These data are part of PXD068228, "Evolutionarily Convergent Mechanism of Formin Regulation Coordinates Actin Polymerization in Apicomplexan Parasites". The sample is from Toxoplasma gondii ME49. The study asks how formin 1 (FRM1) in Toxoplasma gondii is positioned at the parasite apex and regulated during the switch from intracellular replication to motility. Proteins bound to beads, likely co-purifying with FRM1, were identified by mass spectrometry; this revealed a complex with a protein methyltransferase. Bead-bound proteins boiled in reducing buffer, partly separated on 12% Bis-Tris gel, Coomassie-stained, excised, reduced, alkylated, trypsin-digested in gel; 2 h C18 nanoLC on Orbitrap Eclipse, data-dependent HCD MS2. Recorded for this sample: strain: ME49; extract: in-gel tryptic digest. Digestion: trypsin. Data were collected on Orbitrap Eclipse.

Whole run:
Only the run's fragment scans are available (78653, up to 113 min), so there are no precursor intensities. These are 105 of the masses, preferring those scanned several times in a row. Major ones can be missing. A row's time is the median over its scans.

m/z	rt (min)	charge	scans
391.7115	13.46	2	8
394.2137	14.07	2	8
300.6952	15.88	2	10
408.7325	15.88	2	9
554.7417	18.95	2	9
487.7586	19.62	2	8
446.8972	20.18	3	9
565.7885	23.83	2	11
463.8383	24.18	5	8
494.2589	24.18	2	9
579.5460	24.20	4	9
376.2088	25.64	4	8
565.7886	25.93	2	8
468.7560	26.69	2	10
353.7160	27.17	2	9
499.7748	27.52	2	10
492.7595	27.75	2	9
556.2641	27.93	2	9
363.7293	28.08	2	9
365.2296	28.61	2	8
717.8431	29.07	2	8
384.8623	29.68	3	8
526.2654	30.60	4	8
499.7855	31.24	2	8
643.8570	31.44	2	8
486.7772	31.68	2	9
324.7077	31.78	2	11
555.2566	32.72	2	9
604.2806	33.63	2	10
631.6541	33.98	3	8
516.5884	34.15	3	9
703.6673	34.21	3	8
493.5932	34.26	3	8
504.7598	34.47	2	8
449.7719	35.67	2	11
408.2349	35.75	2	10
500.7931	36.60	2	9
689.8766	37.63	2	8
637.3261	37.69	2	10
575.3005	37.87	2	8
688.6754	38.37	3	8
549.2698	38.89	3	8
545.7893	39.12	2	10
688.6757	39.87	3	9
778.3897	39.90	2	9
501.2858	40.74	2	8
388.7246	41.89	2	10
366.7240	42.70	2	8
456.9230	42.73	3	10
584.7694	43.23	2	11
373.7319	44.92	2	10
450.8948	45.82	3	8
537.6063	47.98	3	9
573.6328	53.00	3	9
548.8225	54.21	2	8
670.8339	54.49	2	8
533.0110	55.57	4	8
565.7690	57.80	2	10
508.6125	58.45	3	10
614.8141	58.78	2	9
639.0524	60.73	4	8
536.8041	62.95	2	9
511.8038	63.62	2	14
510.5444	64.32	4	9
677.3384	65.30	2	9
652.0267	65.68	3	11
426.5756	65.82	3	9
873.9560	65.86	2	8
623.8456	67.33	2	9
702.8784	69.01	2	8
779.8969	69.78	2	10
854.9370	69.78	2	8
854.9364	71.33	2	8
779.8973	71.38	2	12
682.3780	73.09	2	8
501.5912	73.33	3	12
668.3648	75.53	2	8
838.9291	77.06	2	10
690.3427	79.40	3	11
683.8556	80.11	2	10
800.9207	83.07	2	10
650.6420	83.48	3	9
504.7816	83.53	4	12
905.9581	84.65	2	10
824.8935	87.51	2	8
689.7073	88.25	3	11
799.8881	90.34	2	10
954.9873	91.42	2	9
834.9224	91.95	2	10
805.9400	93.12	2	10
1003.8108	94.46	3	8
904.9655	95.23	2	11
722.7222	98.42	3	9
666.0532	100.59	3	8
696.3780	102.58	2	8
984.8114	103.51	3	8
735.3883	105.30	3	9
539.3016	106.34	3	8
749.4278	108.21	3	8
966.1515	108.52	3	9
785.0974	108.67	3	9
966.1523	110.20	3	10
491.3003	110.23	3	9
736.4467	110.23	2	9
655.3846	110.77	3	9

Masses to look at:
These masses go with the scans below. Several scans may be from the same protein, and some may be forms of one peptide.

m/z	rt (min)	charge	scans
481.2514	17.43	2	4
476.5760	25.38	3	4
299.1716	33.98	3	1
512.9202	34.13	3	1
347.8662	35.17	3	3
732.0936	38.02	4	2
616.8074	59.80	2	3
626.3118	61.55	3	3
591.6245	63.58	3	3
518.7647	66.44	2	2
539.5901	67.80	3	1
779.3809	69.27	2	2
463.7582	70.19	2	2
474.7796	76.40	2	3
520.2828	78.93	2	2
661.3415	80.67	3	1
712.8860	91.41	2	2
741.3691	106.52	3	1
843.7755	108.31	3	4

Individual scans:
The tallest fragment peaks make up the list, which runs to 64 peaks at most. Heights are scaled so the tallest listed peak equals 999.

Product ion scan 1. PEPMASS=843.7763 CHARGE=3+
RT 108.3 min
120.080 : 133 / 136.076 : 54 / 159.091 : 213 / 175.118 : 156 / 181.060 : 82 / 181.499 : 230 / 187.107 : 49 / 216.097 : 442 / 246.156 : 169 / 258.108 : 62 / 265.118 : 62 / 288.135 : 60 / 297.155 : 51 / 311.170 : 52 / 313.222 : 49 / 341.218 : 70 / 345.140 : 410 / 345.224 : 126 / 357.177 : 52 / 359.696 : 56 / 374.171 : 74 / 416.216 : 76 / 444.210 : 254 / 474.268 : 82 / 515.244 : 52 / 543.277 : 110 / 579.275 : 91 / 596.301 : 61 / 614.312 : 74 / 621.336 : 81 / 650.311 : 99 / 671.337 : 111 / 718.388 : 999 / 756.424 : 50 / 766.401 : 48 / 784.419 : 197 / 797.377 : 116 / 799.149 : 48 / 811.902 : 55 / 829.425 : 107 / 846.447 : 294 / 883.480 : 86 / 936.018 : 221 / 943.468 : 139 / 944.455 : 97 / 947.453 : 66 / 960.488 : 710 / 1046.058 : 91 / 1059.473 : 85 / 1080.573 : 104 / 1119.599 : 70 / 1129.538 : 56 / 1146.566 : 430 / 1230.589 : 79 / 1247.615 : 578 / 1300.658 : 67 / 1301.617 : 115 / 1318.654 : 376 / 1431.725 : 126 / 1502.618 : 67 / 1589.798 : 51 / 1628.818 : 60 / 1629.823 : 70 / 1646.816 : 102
Assigned peaks: y1 at 175.118, y2 at 246.156, y3 at 345.224, y4 at 474.268, y5 at 621.336, y5(2+) at 311.170, y6 at 718.388, y6(2+) at 359.696, y7 at 846.447, y8 at 960.488, y9 at 1146.566, y10 at 1247.615, y11 at 1318.654, y12 at 1431.725, y14 at 1589.798, y15 at 1646.816, b2 at 216.097, b3 at 345.140, b4 at 444.210, b5 at 543.277, b6 at 614.312, b7 at 671.337, b8 at 784.419, b9 at 883.480, y7-NH3 at 829.425, y8-NH3 at 943.468, y9-NH3 at 1129.538, y10-NH3 at 1230.589, y11-NH3 at 1301.617, y15-H2O at 1628.818, b6-H2O at 596.301, b8-H2O at 766.401, b12-H2O at 1080.573, a4 at 416.216, a8 at 756.424, int QE at 258.108, int TW at 288.135, int VAGI at 341.218, int QEV at 357.177, int PFE at 374.171, Imm-F at 120.080, Imm-W at 159.091, y15-H2O 13C at 1629.823
Leading candidate: SQEVVAGIVGGTLATWNQPFEVAR, 99%

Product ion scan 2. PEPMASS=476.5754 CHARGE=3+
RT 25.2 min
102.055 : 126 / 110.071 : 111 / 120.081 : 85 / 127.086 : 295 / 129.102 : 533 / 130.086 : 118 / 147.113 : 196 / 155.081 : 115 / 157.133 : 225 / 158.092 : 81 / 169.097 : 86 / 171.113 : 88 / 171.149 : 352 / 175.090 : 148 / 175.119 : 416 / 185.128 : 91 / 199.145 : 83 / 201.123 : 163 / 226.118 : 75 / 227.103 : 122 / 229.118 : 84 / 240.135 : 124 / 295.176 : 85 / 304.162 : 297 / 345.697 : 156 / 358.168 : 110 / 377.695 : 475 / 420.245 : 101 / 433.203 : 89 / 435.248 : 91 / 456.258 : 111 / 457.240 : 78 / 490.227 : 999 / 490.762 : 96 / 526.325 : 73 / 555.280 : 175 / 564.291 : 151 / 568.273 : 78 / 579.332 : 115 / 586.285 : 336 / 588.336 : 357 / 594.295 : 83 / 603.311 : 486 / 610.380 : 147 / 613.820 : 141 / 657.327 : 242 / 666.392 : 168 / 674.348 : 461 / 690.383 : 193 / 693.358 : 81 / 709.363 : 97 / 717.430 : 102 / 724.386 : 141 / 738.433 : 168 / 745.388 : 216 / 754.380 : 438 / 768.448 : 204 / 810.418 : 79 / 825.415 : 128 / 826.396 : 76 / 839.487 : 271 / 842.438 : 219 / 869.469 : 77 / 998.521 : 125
Assigned peaks: y1 at 175.119, y2 at 304.162, y3 at 433.203, y4 at 490.227, y5 at 603.311, y6 at 674.348, y7 at 745.388, y8 at 842.438, b3 at 358.168, b4 at 457.240, b5 at 586.285, b7 at 754.380, b7(2+) at 377.695, b8 at 825.415, y1-NH3 at 158.092, y6-NH3 at 657.327, b2-H2O at 226.118, b2-NH3 at 227.103, b5-H2O at 568.273, int AL-CO at 157.133, int PA at 169.097, int LG at 171.113, int AL at 185.128, int VE-CO at 201.123, int VE at 229.118, int PAA at 240.135, Imm-E at 102.055
Leading candidate: DKNVEPAALGEER, 98%

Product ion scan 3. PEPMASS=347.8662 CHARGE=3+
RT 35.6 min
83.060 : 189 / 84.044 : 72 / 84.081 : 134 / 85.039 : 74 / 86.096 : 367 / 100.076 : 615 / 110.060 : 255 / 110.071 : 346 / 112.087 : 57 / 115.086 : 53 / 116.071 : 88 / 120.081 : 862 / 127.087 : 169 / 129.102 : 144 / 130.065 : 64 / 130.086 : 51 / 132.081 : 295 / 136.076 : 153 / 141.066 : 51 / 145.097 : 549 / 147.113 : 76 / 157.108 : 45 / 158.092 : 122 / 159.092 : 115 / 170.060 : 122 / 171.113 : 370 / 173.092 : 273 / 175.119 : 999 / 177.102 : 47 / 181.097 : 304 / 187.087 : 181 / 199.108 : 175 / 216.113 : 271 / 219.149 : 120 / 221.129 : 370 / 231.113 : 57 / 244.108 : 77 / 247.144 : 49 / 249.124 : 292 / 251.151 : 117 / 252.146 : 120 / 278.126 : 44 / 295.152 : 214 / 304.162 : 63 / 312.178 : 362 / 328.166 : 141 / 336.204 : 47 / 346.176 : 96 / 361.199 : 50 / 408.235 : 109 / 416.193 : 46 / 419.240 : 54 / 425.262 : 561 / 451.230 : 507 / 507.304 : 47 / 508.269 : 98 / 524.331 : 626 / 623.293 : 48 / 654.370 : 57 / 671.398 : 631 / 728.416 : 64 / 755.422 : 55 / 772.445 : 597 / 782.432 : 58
Assigned peaks: y1 at 175.119, y2 at 312.178, y3 at 425.262, y4 at 524.331, y5 at 671.398, y5(2+) at 336.204, y6 at 772.445, b2 at 173.092, y1-H2O at 157.108, y1-NH3 at 158.092, y2-NH3 at 295.152, y3-NH3 at 408.235, y4-NH3 at 507.304, y5-NH3 at 654.370, y6-NH3 at 755.422, a2 at 145.097, int TP-CO at 171.113, int TP-H2O at 181.097, int TP at 199.108, int FV-CO at 219.149, int TF-CO at 221.129, int TF-H2O at 231.113, int FV at 247.144, int TF at 249.124, int LH at 251.151, int PTF-H2O at 328.166, int PTF at 346.176, Imm-L/I at 86.096, Imm-H at 110.071, Imm-R-NH3 at 112.087, Imm-F at 120.081
Leading candidate: ATPTFVLHR, 99%

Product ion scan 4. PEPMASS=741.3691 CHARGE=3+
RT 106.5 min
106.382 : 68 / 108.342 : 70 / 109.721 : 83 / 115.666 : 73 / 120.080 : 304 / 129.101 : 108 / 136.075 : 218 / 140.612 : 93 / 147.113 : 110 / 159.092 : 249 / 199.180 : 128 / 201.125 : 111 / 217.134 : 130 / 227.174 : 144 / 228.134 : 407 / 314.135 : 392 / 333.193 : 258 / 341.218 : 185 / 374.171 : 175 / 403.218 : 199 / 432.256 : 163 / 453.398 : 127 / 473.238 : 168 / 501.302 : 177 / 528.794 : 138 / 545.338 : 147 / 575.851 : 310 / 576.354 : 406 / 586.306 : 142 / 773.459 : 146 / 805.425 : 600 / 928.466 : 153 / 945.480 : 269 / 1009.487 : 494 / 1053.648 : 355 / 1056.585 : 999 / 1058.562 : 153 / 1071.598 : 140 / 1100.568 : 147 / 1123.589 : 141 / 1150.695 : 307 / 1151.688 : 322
Assigned peaks: y1 at 147.113, y2 at 333.193, y3 at 432.256, y6 at 805.425, y6(2+) at 403.218, y8 at 1009.487, b3 at 228.134, b4 at 341.218, b9 at 928.466, y1-H2O at 129.101, y8-CH4SO at 945.480, y9-CH4SO at 1058.562, int PFE at 374.171, int PFEV at 473.238, Imm-F at 120.080, Imm-W at 159.092
Leading candidate: GAVLQC(cam)VEAATLGM(ox)PFEVWK, 90%

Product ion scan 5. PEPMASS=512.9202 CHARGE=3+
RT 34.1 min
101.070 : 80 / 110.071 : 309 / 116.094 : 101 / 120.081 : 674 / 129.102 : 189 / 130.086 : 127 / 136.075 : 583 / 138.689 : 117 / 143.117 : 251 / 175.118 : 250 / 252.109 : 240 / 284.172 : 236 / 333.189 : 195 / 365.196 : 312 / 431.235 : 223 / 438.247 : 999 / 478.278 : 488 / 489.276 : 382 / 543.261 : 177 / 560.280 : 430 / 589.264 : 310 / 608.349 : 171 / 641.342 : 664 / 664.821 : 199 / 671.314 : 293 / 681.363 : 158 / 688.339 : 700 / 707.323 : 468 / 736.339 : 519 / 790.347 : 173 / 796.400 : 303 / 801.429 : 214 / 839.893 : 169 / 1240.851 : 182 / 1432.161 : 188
Assigned peaks: y1 at 175.118, y3 at 431.235, y4 at 560.280, y5 at 688.339, y6 at 801.429, b5 at 589.264, b6 at 736.339, y4-NH3 at 543.261, y5-NH3 at 671.314, Imm-Q at 101.070, Imm-F at 120.081
Leading candidate: KMEEAFLQEQQR, 99%

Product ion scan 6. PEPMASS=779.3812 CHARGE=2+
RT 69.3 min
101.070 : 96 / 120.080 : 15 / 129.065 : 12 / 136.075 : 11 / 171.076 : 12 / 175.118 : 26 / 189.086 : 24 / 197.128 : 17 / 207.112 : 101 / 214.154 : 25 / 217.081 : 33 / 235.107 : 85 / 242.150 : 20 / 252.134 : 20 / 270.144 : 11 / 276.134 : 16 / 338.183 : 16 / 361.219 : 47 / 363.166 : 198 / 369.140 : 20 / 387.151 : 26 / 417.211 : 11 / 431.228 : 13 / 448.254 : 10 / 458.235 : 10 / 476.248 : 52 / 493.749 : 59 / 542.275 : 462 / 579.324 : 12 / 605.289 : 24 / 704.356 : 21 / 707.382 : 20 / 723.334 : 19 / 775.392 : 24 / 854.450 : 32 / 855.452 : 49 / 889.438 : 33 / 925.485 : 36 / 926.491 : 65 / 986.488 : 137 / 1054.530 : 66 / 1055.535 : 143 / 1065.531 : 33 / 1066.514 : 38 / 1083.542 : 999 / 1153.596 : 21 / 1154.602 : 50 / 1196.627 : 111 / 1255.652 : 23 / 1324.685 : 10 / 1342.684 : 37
Assigned peaks: y1 at 175.118, y2 at 338.183, y4 at 579.324, y5 at 707.382, y6 at 854.450, y7 at 925.485, y8 at 1054.530, y9 at 1153.596, b2 at 217.081, b4-H2O at 387.151, a2 at 189.086, Imm-Q at 101.070, Imm-F at 120.080, Imm-Y at 136.075
Leading candidate: SESTVEAFQQIYR, 90%
Another precursor seems to contribute: SFQLPPNAVEDSVR, 2+, precursor 779.89. Ions: b2 at 235.107, y3 at 361.219, b3 at 363.166, b4 at 476.248, y5 at 605.289, y6 at 704.356, y7 at 775.392, y8 at 889.438, y9 at 986.488, b10 at 1083.542, y11 at 1196.627, y12 at 1324.685

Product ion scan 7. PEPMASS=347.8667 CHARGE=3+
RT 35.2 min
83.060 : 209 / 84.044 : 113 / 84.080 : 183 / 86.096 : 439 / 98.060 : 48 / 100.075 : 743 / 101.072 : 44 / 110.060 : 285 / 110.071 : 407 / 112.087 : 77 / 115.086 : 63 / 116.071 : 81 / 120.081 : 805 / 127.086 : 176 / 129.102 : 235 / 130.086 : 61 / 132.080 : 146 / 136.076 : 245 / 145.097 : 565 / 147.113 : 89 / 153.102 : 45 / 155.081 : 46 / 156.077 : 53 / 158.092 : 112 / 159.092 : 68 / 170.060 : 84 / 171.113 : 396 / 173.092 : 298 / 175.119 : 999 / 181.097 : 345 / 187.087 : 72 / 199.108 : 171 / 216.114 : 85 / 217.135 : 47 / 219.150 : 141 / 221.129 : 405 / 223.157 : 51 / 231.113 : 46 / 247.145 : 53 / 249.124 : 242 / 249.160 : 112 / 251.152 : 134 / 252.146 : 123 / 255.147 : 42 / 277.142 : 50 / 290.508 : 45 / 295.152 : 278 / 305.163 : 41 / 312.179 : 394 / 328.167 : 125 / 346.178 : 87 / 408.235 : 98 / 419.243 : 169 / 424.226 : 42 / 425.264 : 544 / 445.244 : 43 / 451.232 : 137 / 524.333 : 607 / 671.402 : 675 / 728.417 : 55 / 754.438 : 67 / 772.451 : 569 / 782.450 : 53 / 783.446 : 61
The same precursor as scan 3 and at about the same time. The peaks in common include that scan's b2, y1, y2, y3, y4, y5 and y6.
Assigned peaks: y1 at 175.119, y2 at 312.179, y3 at 425.264, y4 at 524.333, y5 at 671.402, y6 at 772.451, y7(3+) at 290.508, b2 at 173.092, y1-NH3 at 158.092, y2-NH3 at 295.152, y3-NH3 at 408.235, y6-H2O at 754.438, b2-H2O at 155.081, a2 at 145.097, int TP-CO at 171.113, int TP-H2O at 181.097, int TP at 199.108, int FV-CO at 219.150, int TF-CO at 221.129, int LH-CO at 223.157, int TF-H2O at 231.113, int FV at 247.145, int TF at 249.124, int LH at 251.152, int PTF-H2O at 328.167, int PTF at 346.178, int PTFV at 445.244, Imm-L/I at 86.096, Imm-H at 110.071, Imm-R-NH3 at 112.087, Imm-F at 120.081
Leading candidate: ATPTFVLHR, 99%

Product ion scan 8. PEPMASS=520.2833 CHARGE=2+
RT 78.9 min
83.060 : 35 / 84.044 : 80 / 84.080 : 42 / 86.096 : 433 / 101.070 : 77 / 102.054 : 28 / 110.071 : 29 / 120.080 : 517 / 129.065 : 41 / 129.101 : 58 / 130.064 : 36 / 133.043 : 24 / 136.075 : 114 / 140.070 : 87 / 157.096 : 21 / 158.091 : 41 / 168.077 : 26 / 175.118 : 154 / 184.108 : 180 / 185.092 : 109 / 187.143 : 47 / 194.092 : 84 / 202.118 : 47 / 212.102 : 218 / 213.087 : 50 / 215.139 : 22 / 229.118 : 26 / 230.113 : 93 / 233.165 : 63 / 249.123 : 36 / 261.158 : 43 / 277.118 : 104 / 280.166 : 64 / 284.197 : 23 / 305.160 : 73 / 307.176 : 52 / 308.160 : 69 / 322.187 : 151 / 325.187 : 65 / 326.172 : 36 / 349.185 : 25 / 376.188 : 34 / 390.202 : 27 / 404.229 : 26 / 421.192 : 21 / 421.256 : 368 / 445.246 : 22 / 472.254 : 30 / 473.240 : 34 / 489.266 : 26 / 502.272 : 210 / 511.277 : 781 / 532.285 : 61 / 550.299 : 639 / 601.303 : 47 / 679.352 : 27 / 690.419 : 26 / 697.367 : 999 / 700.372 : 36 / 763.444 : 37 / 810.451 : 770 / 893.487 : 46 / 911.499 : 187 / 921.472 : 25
Assigned peaks: y1 at 175.118, y2 at 322.187, y3 at 421.256, y4 at 550.299, y5 at 697.367, y5(2+) at 349.185, y6 at 810.451, y7 at 911.499, b2 at 230.113, y1-NH3 at 158.091, y2-NH3 at 305.160, y3-NH3 at 404.229, y4-H2O at 532.285, y5-H2O at 679.352, y7-H2O at 893.487, b2-H2O at 212.102, b2-NH3 at 213.087, b3-H2O at 325.187, b3-NH3 at 326.172, b4-H2O at 472.254, b4-NH3 at 473.240, b5-H2O at 601.303, b6-H2O at 700.372, a1 at 101.070, a2 at 202.118, precursor-H2O(2+) at 511.277, int TL-CO at 187.143, int TL at 215.139, int EV at 229.118, int LF-CO at 233.165, int FE-CO at 249.123, int LF at 261.158, int FE at 277.118, int FEV at 376.188, int LFE at 390.202, Imm-E-H2O at 84.044, Imm-L/I at 86.096, Imm-E at 102.054, Imm-F at 120.080
Leading candidate: QTLFEVFR, 99%

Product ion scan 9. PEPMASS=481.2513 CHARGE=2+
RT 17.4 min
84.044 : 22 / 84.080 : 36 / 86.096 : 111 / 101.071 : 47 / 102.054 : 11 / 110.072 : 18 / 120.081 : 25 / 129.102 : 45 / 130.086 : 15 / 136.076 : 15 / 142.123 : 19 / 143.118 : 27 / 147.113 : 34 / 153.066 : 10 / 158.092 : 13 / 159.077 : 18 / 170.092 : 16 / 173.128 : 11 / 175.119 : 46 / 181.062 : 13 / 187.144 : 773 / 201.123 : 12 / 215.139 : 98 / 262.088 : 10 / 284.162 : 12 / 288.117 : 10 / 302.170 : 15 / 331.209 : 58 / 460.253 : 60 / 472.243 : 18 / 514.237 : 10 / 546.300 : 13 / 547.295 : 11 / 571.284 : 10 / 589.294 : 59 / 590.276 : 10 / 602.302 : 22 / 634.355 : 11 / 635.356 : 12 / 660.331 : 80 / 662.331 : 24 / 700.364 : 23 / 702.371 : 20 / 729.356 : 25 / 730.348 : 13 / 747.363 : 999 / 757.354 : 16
Assigned peaks: y1 at 175.119, y3 at 331.209, y4 at 460.253, y5 at 589.294, y6 at 660.331, y7 at 747.363, b2 at 215.139, b3 at 302.170, y1-NH3 at 158.092, y5-H2O at 571.284, y7-H2O at 729.356, b3-H2O at 284.162, a2 at 187.144, precursor-H2O(2+) at 472.243, int SA at 159.077, int IS-CO at 173.128, int IS at 201.123, int SAE at 288.117, Imm-E-H2O at 84.044, Imm-L/I at 86.096, Imm-E at 102.054
Leading candidate: TISAEEGVR, 99%

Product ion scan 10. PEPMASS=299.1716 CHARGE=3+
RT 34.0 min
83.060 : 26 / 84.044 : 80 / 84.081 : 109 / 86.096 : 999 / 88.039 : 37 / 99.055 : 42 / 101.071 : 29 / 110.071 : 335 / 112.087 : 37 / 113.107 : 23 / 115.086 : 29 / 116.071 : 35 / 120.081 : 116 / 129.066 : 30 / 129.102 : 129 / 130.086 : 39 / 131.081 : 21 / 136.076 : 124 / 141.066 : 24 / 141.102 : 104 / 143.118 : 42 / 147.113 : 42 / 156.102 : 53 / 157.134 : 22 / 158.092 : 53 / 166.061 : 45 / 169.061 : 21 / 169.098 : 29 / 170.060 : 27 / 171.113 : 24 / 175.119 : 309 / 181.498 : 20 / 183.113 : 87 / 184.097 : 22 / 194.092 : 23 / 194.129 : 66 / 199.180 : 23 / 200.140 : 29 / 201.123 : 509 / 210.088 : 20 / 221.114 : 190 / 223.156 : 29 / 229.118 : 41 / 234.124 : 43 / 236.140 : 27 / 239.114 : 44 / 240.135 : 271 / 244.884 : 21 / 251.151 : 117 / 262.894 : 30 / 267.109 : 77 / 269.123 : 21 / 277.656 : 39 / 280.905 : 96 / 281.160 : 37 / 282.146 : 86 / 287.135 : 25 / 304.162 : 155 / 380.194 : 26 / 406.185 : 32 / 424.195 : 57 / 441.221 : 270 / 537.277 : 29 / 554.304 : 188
Assigned peaks: y1 at 175.119, y2 at 304.162, y3 at 441.221, y3(2+) at 221.114, y4 at 554.304, y4(2+) at 277.656, b2 at 229.118, y1-NH3 at 158.092, y2-NH3 at 287.135, y3-NH3 at 424.195, y4-NH3 at 537.277, a2 at 201.123, int LH-CO at 223.156, int HE-CO at 239.114, int LH at 251.151, int HE at 267.109, int LHE at 380.194, Imm-E-H2O at 84.044, Imm-L/I at 86.096, Imm-D at 88.039, Imm-H at 110.071, Imm-R-NH3 at 112.087
Leading candidate: LDLLHER, 85%; or anything else, 15%

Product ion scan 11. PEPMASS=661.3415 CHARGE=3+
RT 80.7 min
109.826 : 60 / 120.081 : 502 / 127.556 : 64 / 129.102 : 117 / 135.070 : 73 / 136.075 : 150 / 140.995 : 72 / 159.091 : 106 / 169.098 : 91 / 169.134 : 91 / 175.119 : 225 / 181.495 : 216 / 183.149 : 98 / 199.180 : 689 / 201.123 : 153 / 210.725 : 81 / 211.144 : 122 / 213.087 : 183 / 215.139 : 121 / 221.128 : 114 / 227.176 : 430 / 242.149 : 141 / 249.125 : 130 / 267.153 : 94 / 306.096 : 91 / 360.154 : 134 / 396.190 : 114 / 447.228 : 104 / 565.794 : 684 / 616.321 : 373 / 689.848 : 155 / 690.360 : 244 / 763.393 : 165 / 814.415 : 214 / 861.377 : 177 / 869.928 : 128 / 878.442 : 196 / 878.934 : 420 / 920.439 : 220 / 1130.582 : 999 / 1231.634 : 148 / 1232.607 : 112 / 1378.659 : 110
Assigned peaks: y1 at 175.119, y4 at 447.228, y8 at 920.439, y10 at 1130.582, y10(2+) at 565.794, y11 at 1231.634, y11(2+) at 616.321, y12(2+) at 689.848, y13(2+) at 763.393, y15(2+) at 878.442, b2 at 227.176, y15-NH3(2+) at 869.928, a2 at 199.180, int PL-CO at 183.149, int LS at 201.123, int PL at 211.144, int TF-CO at 221.128, int TF at 249.125, int TFF at 396.190, Imm-F at 120.081
Leading candidate: LLETFFTPLSEKENASR, 90%

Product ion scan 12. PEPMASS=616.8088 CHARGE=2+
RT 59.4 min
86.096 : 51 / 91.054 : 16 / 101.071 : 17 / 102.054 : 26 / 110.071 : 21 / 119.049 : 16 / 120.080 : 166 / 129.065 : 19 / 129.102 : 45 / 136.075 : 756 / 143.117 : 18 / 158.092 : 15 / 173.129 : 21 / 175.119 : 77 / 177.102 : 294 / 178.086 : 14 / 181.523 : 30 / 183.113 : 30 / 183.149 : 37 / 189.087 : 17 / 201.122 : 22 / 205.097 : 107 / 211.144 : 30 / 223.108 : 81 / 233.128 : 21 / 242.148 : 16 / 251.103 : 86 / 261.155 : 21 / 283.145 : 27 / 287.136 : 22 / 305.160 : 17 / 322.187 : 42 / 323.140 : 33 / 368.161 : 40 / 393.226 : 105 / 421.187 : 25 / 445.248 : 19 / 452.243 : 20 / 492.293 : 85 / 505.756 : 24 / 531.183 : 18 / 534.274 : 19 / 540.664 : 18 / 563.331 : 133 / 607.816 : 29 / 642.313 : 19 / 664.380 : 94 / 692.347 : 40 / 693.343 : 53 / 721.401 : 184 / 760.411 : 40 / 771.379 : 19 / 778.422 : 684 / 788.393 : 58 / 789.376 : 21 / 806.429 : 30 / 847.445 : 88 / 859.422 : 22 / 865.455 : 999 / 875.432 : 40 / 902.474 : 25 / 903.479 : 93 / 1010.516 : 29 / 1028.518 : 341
Assigned peaks: y1 at 175.119, y2 at 322.187, y3 at 393.226, y4 at 492.293, y5 at 563.331, y6 at 664.380, y7 at 721.401, y8 at 778.422, y9 at 865.455, y10 at 1028.518, b2 at 205.097, b3 at 368.161, y1-NH3 at 158.092, y2-NH3 at 305.160, y8-H2O at 760.411, y9-H2O at 847.445, y10-H2O at 1010.516, y10-H2O(2+) at 505.756, a2 at 177.102, int YS-CO at 223.108, int YS at 251.103, int GGTA at 287.136, Imm-F at 120.080, Imm-Y at 136.075
Leading candidate: GFYSGGTAVAFR, 99%
Another precursor seems to contribute: LSEPLSALC(cam)GGK, 2+, precursor 616.32. Ions: b2 at 201.122, y3 at 261.155, y4 at 421.187, y5 at 534.274, y9 at 902.474

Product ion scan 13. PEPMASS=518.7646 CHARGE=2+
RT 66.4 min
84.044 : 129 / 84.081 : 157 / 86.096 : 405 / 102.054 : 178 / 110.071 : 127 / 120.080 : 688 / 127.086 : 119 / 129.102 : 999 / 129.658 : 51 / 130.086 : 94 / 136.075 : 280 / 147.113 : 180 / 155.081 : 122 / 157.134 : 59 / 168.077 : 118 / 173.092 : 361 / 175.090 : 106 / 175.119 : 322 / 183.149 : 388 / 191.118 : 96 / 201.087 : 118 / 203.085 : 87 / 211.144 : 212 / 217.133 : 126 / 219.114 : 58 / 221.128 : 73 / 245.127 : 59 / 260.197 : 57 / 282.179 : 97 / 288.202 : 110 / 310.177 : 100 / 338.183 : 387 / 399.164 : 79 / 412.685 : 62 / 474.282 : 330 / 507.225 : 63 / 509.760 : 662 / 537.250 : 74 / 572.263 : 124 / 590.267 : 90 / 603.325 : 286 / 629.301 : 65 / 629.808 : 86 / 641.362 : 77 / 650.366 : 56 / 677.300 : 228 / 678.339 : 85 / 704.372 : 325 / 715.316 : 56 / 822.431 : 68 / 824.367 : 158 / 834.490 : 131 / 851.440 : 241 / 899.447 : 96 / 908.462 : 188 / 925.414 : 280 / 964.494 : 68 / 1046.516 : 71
Assigned peaks: y1 at 175.119, y2 at 288.202, y3 at 474.282, y4 at 603.325, y5 at 704.372, y6 at 851.440, y7 at 908.462, b2-H2O at 168.077, precursor-H2O(2+) at 509.760, Imm-E-H2O at 84.044, Imm-L/I at 86.096, Imm-E at 102.054, Imm-F at 120.080
Leading candidate: QGFTEWIR, 99%

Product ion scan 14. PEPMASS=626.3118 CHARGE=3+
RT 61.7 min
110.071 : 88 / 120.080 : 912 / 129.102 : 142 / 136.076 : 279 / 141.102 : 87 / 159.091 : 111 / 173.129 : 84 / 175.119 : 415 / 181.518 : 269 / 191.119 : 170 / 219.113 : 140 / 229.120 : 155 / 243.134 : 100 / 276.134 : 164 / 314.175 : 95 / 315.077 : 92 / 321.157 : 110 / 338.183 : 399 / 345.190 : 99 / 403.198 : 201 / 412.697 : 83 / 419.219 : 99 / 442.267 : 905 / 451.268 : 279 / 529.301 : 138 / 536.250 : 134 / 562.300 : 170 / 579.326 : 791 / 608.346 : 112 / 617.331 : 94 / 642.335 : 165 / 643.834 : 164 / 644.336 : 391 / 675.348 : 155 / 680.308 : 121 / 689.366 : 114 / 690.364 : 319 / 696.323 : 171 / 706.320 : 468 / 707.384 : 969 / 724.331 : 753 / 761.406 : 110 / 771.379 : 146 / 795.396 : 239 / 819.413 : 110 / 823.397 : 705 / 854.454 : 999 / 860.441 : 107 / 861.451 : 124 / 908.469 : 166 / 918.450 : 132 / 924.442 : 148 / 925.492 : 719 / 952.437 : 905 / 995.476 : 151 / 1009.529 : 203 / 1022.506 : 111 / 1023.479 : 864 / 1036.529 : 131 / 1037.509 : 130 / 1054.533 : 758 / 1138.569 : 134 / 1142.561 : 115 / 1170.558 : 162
Relative to scan 6, the neutral mass is about 319.17 Da heavier. Recurring here: that scan's y1, y2, y4, y5, y6, y7 and y8. Moved by the same mass: scan 6's b2 to 536.250 (b4 here).
Assigned peaks: y1 at 175.119, y2 at 338.183, y3 at 451.268, y4 at 579.326, y5 at 707.384, y6 at 854.454, y7 at 925.492, y8 at 1054.533, b4 at 536.250, b6 at 724.331, b7 at 823.397, b8 at 952.437, b9 at 1023.479, y2-NH3 at 321.157, y4-NH3 at 562.300, y5-NH3 at 690.364, y6-NH3(2+) at 419.219, y7-NH3 at 908.469, y8-H2O at 1036.529, y8-NH3 at 1037.509, b6-H2O at 706.320, b7-H2O(2+) at 403.198, a8 at 924.442, a9 at 995.476, int AF-CO at 191.119, int AF at 219.113, int VE at 229.120, int FQ at 276.134, Imm-F at 120.080, Imm-Y at 136.076
Leading candidate: YRSESTVEAFQQIYR, 99%

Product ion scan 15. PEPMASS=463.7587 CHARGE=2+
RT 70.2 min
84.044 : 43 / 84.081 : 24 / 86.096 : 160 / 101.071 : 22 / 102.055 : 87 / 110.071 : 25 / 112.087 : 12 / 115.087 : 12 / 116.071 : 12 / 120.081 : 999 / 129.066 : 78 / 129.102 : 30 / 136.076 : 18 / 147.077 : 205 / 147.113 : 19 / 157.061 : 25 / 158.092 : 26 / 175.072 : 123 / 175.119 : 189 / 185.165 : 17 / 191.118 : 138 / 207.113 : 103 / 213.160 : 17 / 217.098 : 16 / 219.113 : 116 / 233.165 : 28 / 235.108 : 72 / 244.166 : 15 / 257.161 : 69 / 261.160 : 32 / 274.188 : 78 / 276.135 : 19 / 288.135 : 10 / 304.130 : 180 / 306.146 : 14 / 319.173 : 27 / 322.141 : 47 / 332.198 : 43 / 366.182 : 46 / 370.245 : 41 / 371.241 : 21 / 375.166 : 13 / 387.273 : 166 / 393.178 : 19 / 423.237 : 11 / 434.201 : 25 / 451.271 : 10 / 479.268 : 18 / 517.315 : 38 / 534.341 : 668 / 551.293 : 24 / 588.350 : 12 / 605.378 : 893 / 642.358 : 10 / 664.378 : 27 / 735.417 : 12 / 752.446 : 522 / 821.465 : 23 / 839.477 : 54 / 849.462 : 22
Assigned peaks: y1 at 175.119, y2 at 274.188, y3 at 387.273, y4 at 534.341, y5 at 605.378, y6 at 752.446, y7 at 839.477, b2 at 175.072, b3 at 322.141, b4 at 393.178, y1-NH3 at 158.092, y2-NH3 at 257.161, y3-NH3 at 370.245, y4-NH3 at 517.315, y5-NH3 at 588.350, y6-NH3 at 735.417, y7-H2O at 821.465, b2-H2O at 157.061, b3-H2O at 304.130, b4-H2O at 375.166, a2 at 147.077, int LV-CO at 185.165, int FA-CO at 191.118, int SF-CO at 207.113, int LV at 213.160, int SF-H2O at 217.098, int FA at 219.113, int FL-CO at 233.165, int SF at 235.108, int FL at 261.160, int SFA-H2O at 288.135, int SFA at 306.146, int AFL at 332.198, int FAF at 366.182, int FAFL at 479.268, Imm-L/I at 86.096, Imm-R-NH3 at 112.087, Imm-F at 120.081
Leading candidate: SSFAFLVR, 99%

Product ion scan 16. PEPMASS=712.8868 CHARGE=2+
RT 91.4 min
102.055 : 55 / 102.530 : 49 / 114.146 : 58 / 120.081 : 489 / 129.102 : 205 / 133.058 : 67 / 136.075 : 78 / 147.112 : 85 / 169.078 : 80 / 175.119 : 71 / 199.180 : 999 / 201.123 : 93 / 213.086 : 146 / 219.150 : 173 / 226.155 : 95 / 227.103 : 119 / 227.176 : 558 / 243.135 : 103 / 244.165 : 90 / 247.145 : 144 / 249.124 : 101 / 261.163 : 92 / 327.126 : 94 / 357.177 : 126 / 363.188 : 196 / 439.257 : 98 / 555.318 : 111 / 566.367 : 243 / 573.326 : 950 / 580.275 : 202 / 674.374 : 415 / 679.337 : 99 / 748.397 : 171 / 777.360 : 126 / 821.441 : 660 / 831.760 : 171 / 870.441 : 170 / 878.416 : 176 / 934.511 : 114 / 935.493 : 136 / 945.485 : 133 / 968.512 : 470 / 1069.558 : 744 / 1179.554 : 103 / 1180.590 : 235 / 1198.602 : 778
Compared with scan 11, the neutral mass is about 557.24 Da lighter. Recurring here: that scan's b2. Moved by the same mass: scan 11's y8 to 363.188 (y3 here), y10 to 573.326 (y5 here), y11 to 674.374 (y6 here).
Assigned peaks: y1 at 147.112, y3 at 363.188, y5 at 573.326, y6 at 674.374, y7 at 821.441, y8 at 968.512, y9 at 1069.558, y10 at 1198.602, b2 at 227.176, y1-H2O at 129.102, y5-H2O at 555.318, y10-H2O at 1180.590, b4-H2O at 439.257, a2 at 199.180, int LS at 201.123, int LE at 243.135, int TF at 249.124, Imm-E at 102.055, Imm-F at 120.081
Leading candidate: LLETFFTPLSEK, 99%

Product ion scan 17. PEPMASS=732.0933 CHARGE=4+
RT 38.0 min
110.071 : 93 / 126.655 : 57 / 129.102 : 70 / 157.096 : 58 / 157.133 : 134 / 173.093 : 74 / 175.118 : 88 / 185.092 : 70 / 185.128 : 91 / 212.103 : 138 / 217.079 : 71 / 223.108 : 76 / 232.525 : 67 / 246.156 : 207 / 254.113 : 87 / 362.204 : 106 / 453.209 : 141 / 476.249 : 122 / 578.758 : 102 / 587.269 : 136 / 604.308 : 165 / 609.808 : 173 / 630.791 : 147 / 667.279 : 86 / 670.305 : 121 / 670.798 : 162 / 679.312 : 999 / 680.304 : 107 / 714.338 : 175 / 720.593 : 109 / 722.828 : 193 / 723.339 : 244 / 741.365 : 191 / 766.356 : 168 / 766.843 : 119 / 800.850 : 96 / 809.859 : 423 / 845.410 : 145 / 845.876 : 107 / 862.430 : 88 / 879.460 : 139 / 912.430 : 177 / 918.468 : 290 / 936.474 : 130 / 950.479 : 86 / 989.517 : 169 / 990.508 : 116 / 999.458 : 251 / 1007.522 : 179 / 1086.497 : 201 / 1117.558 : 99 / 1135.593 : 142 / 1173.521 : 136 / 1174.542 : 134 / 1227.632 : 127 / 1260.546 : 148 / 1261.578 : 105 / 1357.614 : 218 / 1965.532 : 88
Assigned peaks: y1 at 175.118, y2 at 246.156, y4 at 476.249, y5 at 604.308, y6 at 741.365, y8 at 912.430, y9 at 999.458, y10 at 1086.497, y11 at 1173.521, y11(2+) at 587.269, y12 at 1260.546, y12(2+) at 630.791, y13 at 1357.614, y13(2+) at 679.312, y13(3+) at 453.209, y14(2+) at 722.828, y16(2+) at 809.859, b2 at 217.079, b8 at 879.460, b9 at 936.474, b10 at 1007.522, b11 at 1135.593, y11-NH3(2+) at 578.758, y13-H2O(2+) at 670.305, y13-NH3(2+) at 670.798, y16-H2O(2+) at 800.850, b9-H2O at 918.468, b10-H2O at 989.517, b11-H2O at 1117.558, b12-H2O(2+) at 609.808, int SP-CO at 157.096, int TA at 173.093, int SP at 185.092, Imm-H at 110.071
Leading candidate: ESLELHGLGAQTASSSPSSSSGNHQTEAR, 99%

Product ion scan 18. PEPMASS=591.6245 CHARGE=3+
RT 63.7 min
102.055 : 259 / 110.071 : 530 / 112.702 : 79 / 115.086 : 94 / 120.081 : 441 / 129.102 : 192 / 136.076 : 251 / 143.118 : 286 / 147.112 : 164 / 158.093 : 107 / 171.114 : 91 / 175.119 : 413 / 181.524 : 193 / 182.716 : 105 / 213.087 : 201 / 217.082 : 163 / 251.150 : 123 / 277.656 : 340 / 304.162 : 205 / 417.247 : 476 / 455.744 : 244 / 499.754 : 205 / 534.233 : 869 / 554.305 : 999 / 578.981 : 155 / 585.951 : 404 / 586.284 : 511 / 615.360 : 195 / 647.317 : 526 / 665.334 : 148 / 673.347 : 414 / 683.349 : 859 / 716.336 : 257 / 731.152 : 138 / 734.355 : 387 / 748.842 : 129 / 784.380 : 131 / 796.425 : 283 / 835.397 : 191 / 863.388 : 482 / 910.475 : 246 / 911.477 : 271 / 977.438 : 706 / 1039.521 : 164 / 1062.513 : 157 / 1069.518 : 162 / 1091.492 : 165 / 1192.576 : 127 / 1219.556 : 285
Assigned peaks: y1 at 175.119, y2 at 304.162, y3 at 417.247, y4 at 554.305, y4(2+) at 277.656, y5 at 683.349, y6 at 796.425, y7 at 910.475, y7(2+) at 455.744, y8 at 1039.521, b4 at 534.233, b5 at 647.317, b6 at 734.355, b7 at 863.388, b8 at 977.438, b10 at 1219.556, y1-NH3 at 158.093, y5-H2O at 665.334, b6-H2O at 716.336, a7 at 835.397, precursor-NH3(3+) at 585.951, int SE at 217.082, int HL at 251.150, Imm-E at 102.055, Imm-H at 110.071, Imm-F at 120.081, precursor-NH3(3+) 13C at 586.284, y7 13C at 911.477
Leading candidate: RFDDLSENLEHLER, 99%

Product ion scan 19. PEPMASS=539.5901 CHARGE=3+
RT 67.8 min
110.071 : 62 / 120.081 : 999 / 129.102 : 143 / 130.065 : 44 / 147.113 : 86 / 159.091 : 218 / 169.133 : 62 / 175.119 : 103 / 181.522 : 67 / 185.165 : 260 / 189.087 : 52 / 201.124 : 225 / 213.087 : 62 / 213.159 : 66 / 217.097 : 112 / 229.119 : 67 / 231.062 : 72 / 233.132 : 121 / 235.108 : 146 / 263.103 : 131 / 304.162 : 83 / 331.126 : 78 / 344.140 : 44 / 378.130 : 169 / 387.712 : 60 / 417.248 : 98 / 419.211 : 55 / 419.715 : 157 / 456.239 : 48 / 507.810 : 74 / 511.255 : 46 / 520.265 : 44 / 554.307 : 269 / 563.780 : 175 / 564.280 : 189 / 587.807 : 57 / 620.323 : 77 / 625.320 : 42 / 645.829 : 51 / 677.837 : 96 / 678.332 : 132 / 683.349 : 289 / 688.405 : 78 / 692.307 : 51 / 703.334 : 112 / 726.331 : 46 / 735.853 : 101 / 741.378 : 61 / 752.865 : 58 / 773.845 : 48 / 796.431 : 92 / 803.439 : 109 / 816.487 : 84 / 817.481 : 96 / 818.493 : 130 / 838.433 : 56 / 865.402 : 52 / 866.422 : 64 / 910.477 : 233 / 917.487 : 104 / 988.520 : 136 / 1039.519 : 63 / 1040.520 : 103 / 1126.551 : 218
Against scan 18, the neutral mass is about 156.10 Da lighter. The peaks in common include that scan's y1, y2, y3, y4, y5, y6, y7 and y8. Shifted by that mass: scan 18's b4 to 378.130 (b3 here).
Assigned peaks: y1 at 175.119, y2 at 304.162, y3 at 417.248, y4 at 554.307, y5 at 683.349, y6 at 796.431, y7 at 910.477, y8 at 1039.519, y8(2+) at 520.265, y9 at 1126.551, y9(2+) at 563.780, y10(2+) at 620.323, y11(2+) at 677.837, b2 at 263.103, b3 at 378.130, y8-H2O(2+) at 511.255, a2 at 235.108, int LS at 201.124, int DL at 229.119, int DD at 231.062, int SEN at 331.126, Imm-H at 110.071, Imm-F at 120.081, y9(2+) 13C at 564.280, y11(2+) 13C at 678.332
Leading candidate: FDDLSENLEHLER, 99%

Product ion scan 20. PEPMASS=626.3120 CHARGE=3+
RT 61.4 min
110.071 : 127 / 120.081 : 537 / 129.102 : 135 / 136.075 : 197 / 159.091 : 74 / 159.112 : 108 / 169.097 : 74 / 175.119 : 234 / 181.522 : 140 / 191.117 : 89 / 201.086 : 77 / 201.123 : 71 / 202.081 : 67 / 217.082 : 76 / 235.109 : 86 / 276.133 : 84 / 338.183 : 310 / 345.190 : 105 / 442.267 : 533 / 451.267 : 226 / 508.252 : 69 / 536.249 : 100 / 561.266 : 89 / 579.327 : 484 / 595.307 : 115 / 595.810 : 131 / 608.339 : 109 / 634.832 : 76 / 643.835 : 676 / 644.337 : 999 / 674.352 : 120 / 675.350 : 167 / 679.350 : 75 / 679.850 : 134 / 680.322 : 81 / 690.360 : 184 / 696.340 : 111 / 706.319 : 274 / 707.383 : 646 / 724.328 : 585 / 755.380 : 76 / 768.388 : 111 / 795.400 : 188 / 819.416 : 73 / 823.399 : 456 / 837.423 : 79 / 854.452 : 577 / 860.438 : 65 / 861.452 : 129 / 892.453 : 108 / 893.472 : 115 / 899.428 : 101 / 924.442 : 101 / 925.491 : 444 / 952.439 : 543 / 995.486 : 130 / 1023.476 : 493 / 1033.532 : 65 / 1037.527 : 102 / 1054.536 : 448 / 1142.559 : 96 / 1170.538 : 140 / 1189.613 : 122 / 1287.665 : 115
Same precursor as scan 14 and at about the same time. Recurring here: scan 14's y1, y2, y3, y4, y5, y6, y7 and y8.
Assigned peaks: y1 at 175.119, y2 at 338.183, y3 at 451.267, y4 at 579.327, y5 at 707.383, y6 at 854.452, y7 at 925.491, y8 at 1054.536, b4 at 536.249, b6 at 724.328, b7 at 823.399, b8 at 952.439, b9 at 1023.476, b10 at 1170.538, y5-NH3 at 690.360, y6-NH3 at 837.423, b6-H2O at 706.319, a4 at 508.252, a7 at 795.400, a8 at 924.442, a9 at 995.486, int EA at 201.086, int TV at 201.123, int SE at 217.082, int FQ at 276.133, Imm-F at 120.081, Imm-Y at 136.075
Leading candidate: YRSESTVEAFQQIYR, 99%

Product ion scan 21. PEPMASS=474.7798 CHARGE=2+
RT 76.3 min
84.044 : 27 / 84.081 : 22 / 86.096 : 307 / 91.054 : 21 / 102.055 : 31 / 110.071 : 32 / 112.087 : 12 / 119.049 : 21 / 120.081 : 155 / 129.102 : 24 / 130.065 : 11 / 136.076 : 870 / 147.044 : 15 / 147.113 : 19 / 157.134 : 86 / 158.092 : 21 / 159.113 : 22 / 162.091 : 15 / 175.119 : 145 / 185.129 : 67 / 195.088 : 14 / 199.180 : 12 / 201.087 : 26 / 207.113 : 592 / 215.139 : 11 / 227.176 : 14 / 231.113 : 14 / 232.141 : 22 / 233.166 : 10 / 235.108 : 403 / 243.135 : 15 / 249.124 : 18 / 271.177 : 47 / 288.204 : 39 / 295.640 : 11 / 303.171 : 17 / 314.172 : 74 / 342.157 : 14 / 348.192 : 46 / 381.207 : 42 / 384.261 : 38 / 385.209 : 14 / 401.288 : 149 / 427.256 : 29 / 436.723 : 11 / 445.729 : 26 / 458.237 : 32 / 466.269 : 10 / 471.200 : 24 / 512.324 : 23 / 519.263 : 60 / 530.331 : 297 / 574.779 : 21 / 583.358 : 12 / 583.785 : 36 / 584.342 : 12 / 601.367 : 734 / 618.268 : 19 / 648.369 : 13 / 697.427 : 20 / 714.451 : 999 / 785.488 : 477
Assigned peaks: y1 at 175.119, y2 at 288.204, y3 at 401.288, y4 at 530.331, y5 at 601.367, y6 at 714.451, y7 at 785.488, b2 at 235.108, b3 at 348.192, y1-NH3 at 158.092, y2-NH3 at 271.177, y3-NH3 at 384.261, y4-H2O at 512.324, y5-H2O at 583.358, y5-NH3 at 584.342, y6-NH3 at 697.427, a2 at 207.113, precursor-NH3(2+) at 466.269, int AL-CO at 157.134, int AL at 185.129, int LL-CO at 199.180, int AE at 201.087, int EL-CO at 215.139, int LL at 227.176, int EL at 243.135, int LAE at 314.172, int ALAE at 385.209, int LAEL at 427.256, Imm-E-H2O at 84.044, Imm-L/I at 86.096, Imm-E at 102.055, Imm-R-NH3 at 112.087, Imm-Y at 136.076
Leading candidate: YALAELLR, 99%

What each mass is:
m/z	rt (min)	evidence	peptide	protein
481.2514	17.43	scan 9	TISAEEGVR	MC family transporter, putative (A0A125YVW4)
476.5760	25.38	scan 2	DKNVEPAALGEER	Thioredoxin, putative (S8EQ99)
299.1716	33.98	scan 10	LDLLHER	Thioredoxin, putative (S8EQ99)
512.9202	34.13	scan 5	KMEEAFLQEQQR	Thioredoxin, putative (S8EQ99)
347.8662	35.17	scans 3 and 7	ATPTFVLHR	Thioredoxin, putative (S8EQ99)
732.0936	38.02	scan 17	ESLELHGLGAQTASSSPSSSSGNHQTEAR	Thioredoxin, putative (S8EQ99)
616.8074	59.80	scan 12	GFYSGGTAVAFR	MC family transporter, putative (A0A125YVW4)
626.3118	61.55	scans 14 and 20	YRSESTVEAFQQIYR	MC family transporter, putative (A0A125YVW4)
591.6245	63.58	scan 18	RFDDLSENLEHLER	Thioredoxin, putative (S8EQ99)
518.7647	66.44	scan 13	QGFTEWIR	MC family transporter, putative (A0A125YVW4)
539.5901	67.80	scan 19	FDDLSENLEHLER	Thioredoxin, putative (S8EQ99)
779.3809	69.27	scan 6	SESTVEAFQQIYR	MC family transporter, putative (A0A125YVW4)
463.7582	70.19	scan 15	SSFAFLVR	Thioredoxin, putative (S8EQ99)
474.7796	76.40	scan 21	YALAELLR	Thioredoxin, putative (S8EQ99)
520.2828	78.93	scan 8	QTLFEVFR	MC family transporter, putative (A0A125YVW4)
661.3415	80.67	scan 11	LLETFFTPLSEKENASR	Thioredoxin, putative (S8EQ99)
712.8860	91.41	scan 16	LLETFFTPLSEK	Thioredoxin, putative (S8EQ99)
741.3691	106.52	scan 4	GAVLQC(cam)VEAATLGM(ox)PFEVWK	MC family transporter, putative (A0A125YVW4)
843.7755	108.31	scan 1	SQEVVAGIVGGTLATWNQPFEVAR	MC family transporter, putative (A0A125YVW4)

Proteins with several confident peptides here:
- Scans 1, 4, 6, 8, 9, 12, 13, 14 and 20: 8 peptides of MC family transporter, putative (TGME49_249702, A0A125YVW4). These scans cover residues 22-41, 47-61, 159-170, 179-186, 201-224 and 238-254 of its 287 residues.
- Scans 2, 3, 5, 7, 10, 11, 15, 16, 17, 18, 19 and 21: 11 peptides of Thioredoxin, putative (TGME49_216510, S8EQ99). These scans cover residues 255-262, 352-359, 372-384, 396-412, 498-506, 545-551, 567-578, 583-611 and 646-659 of its 711 residues.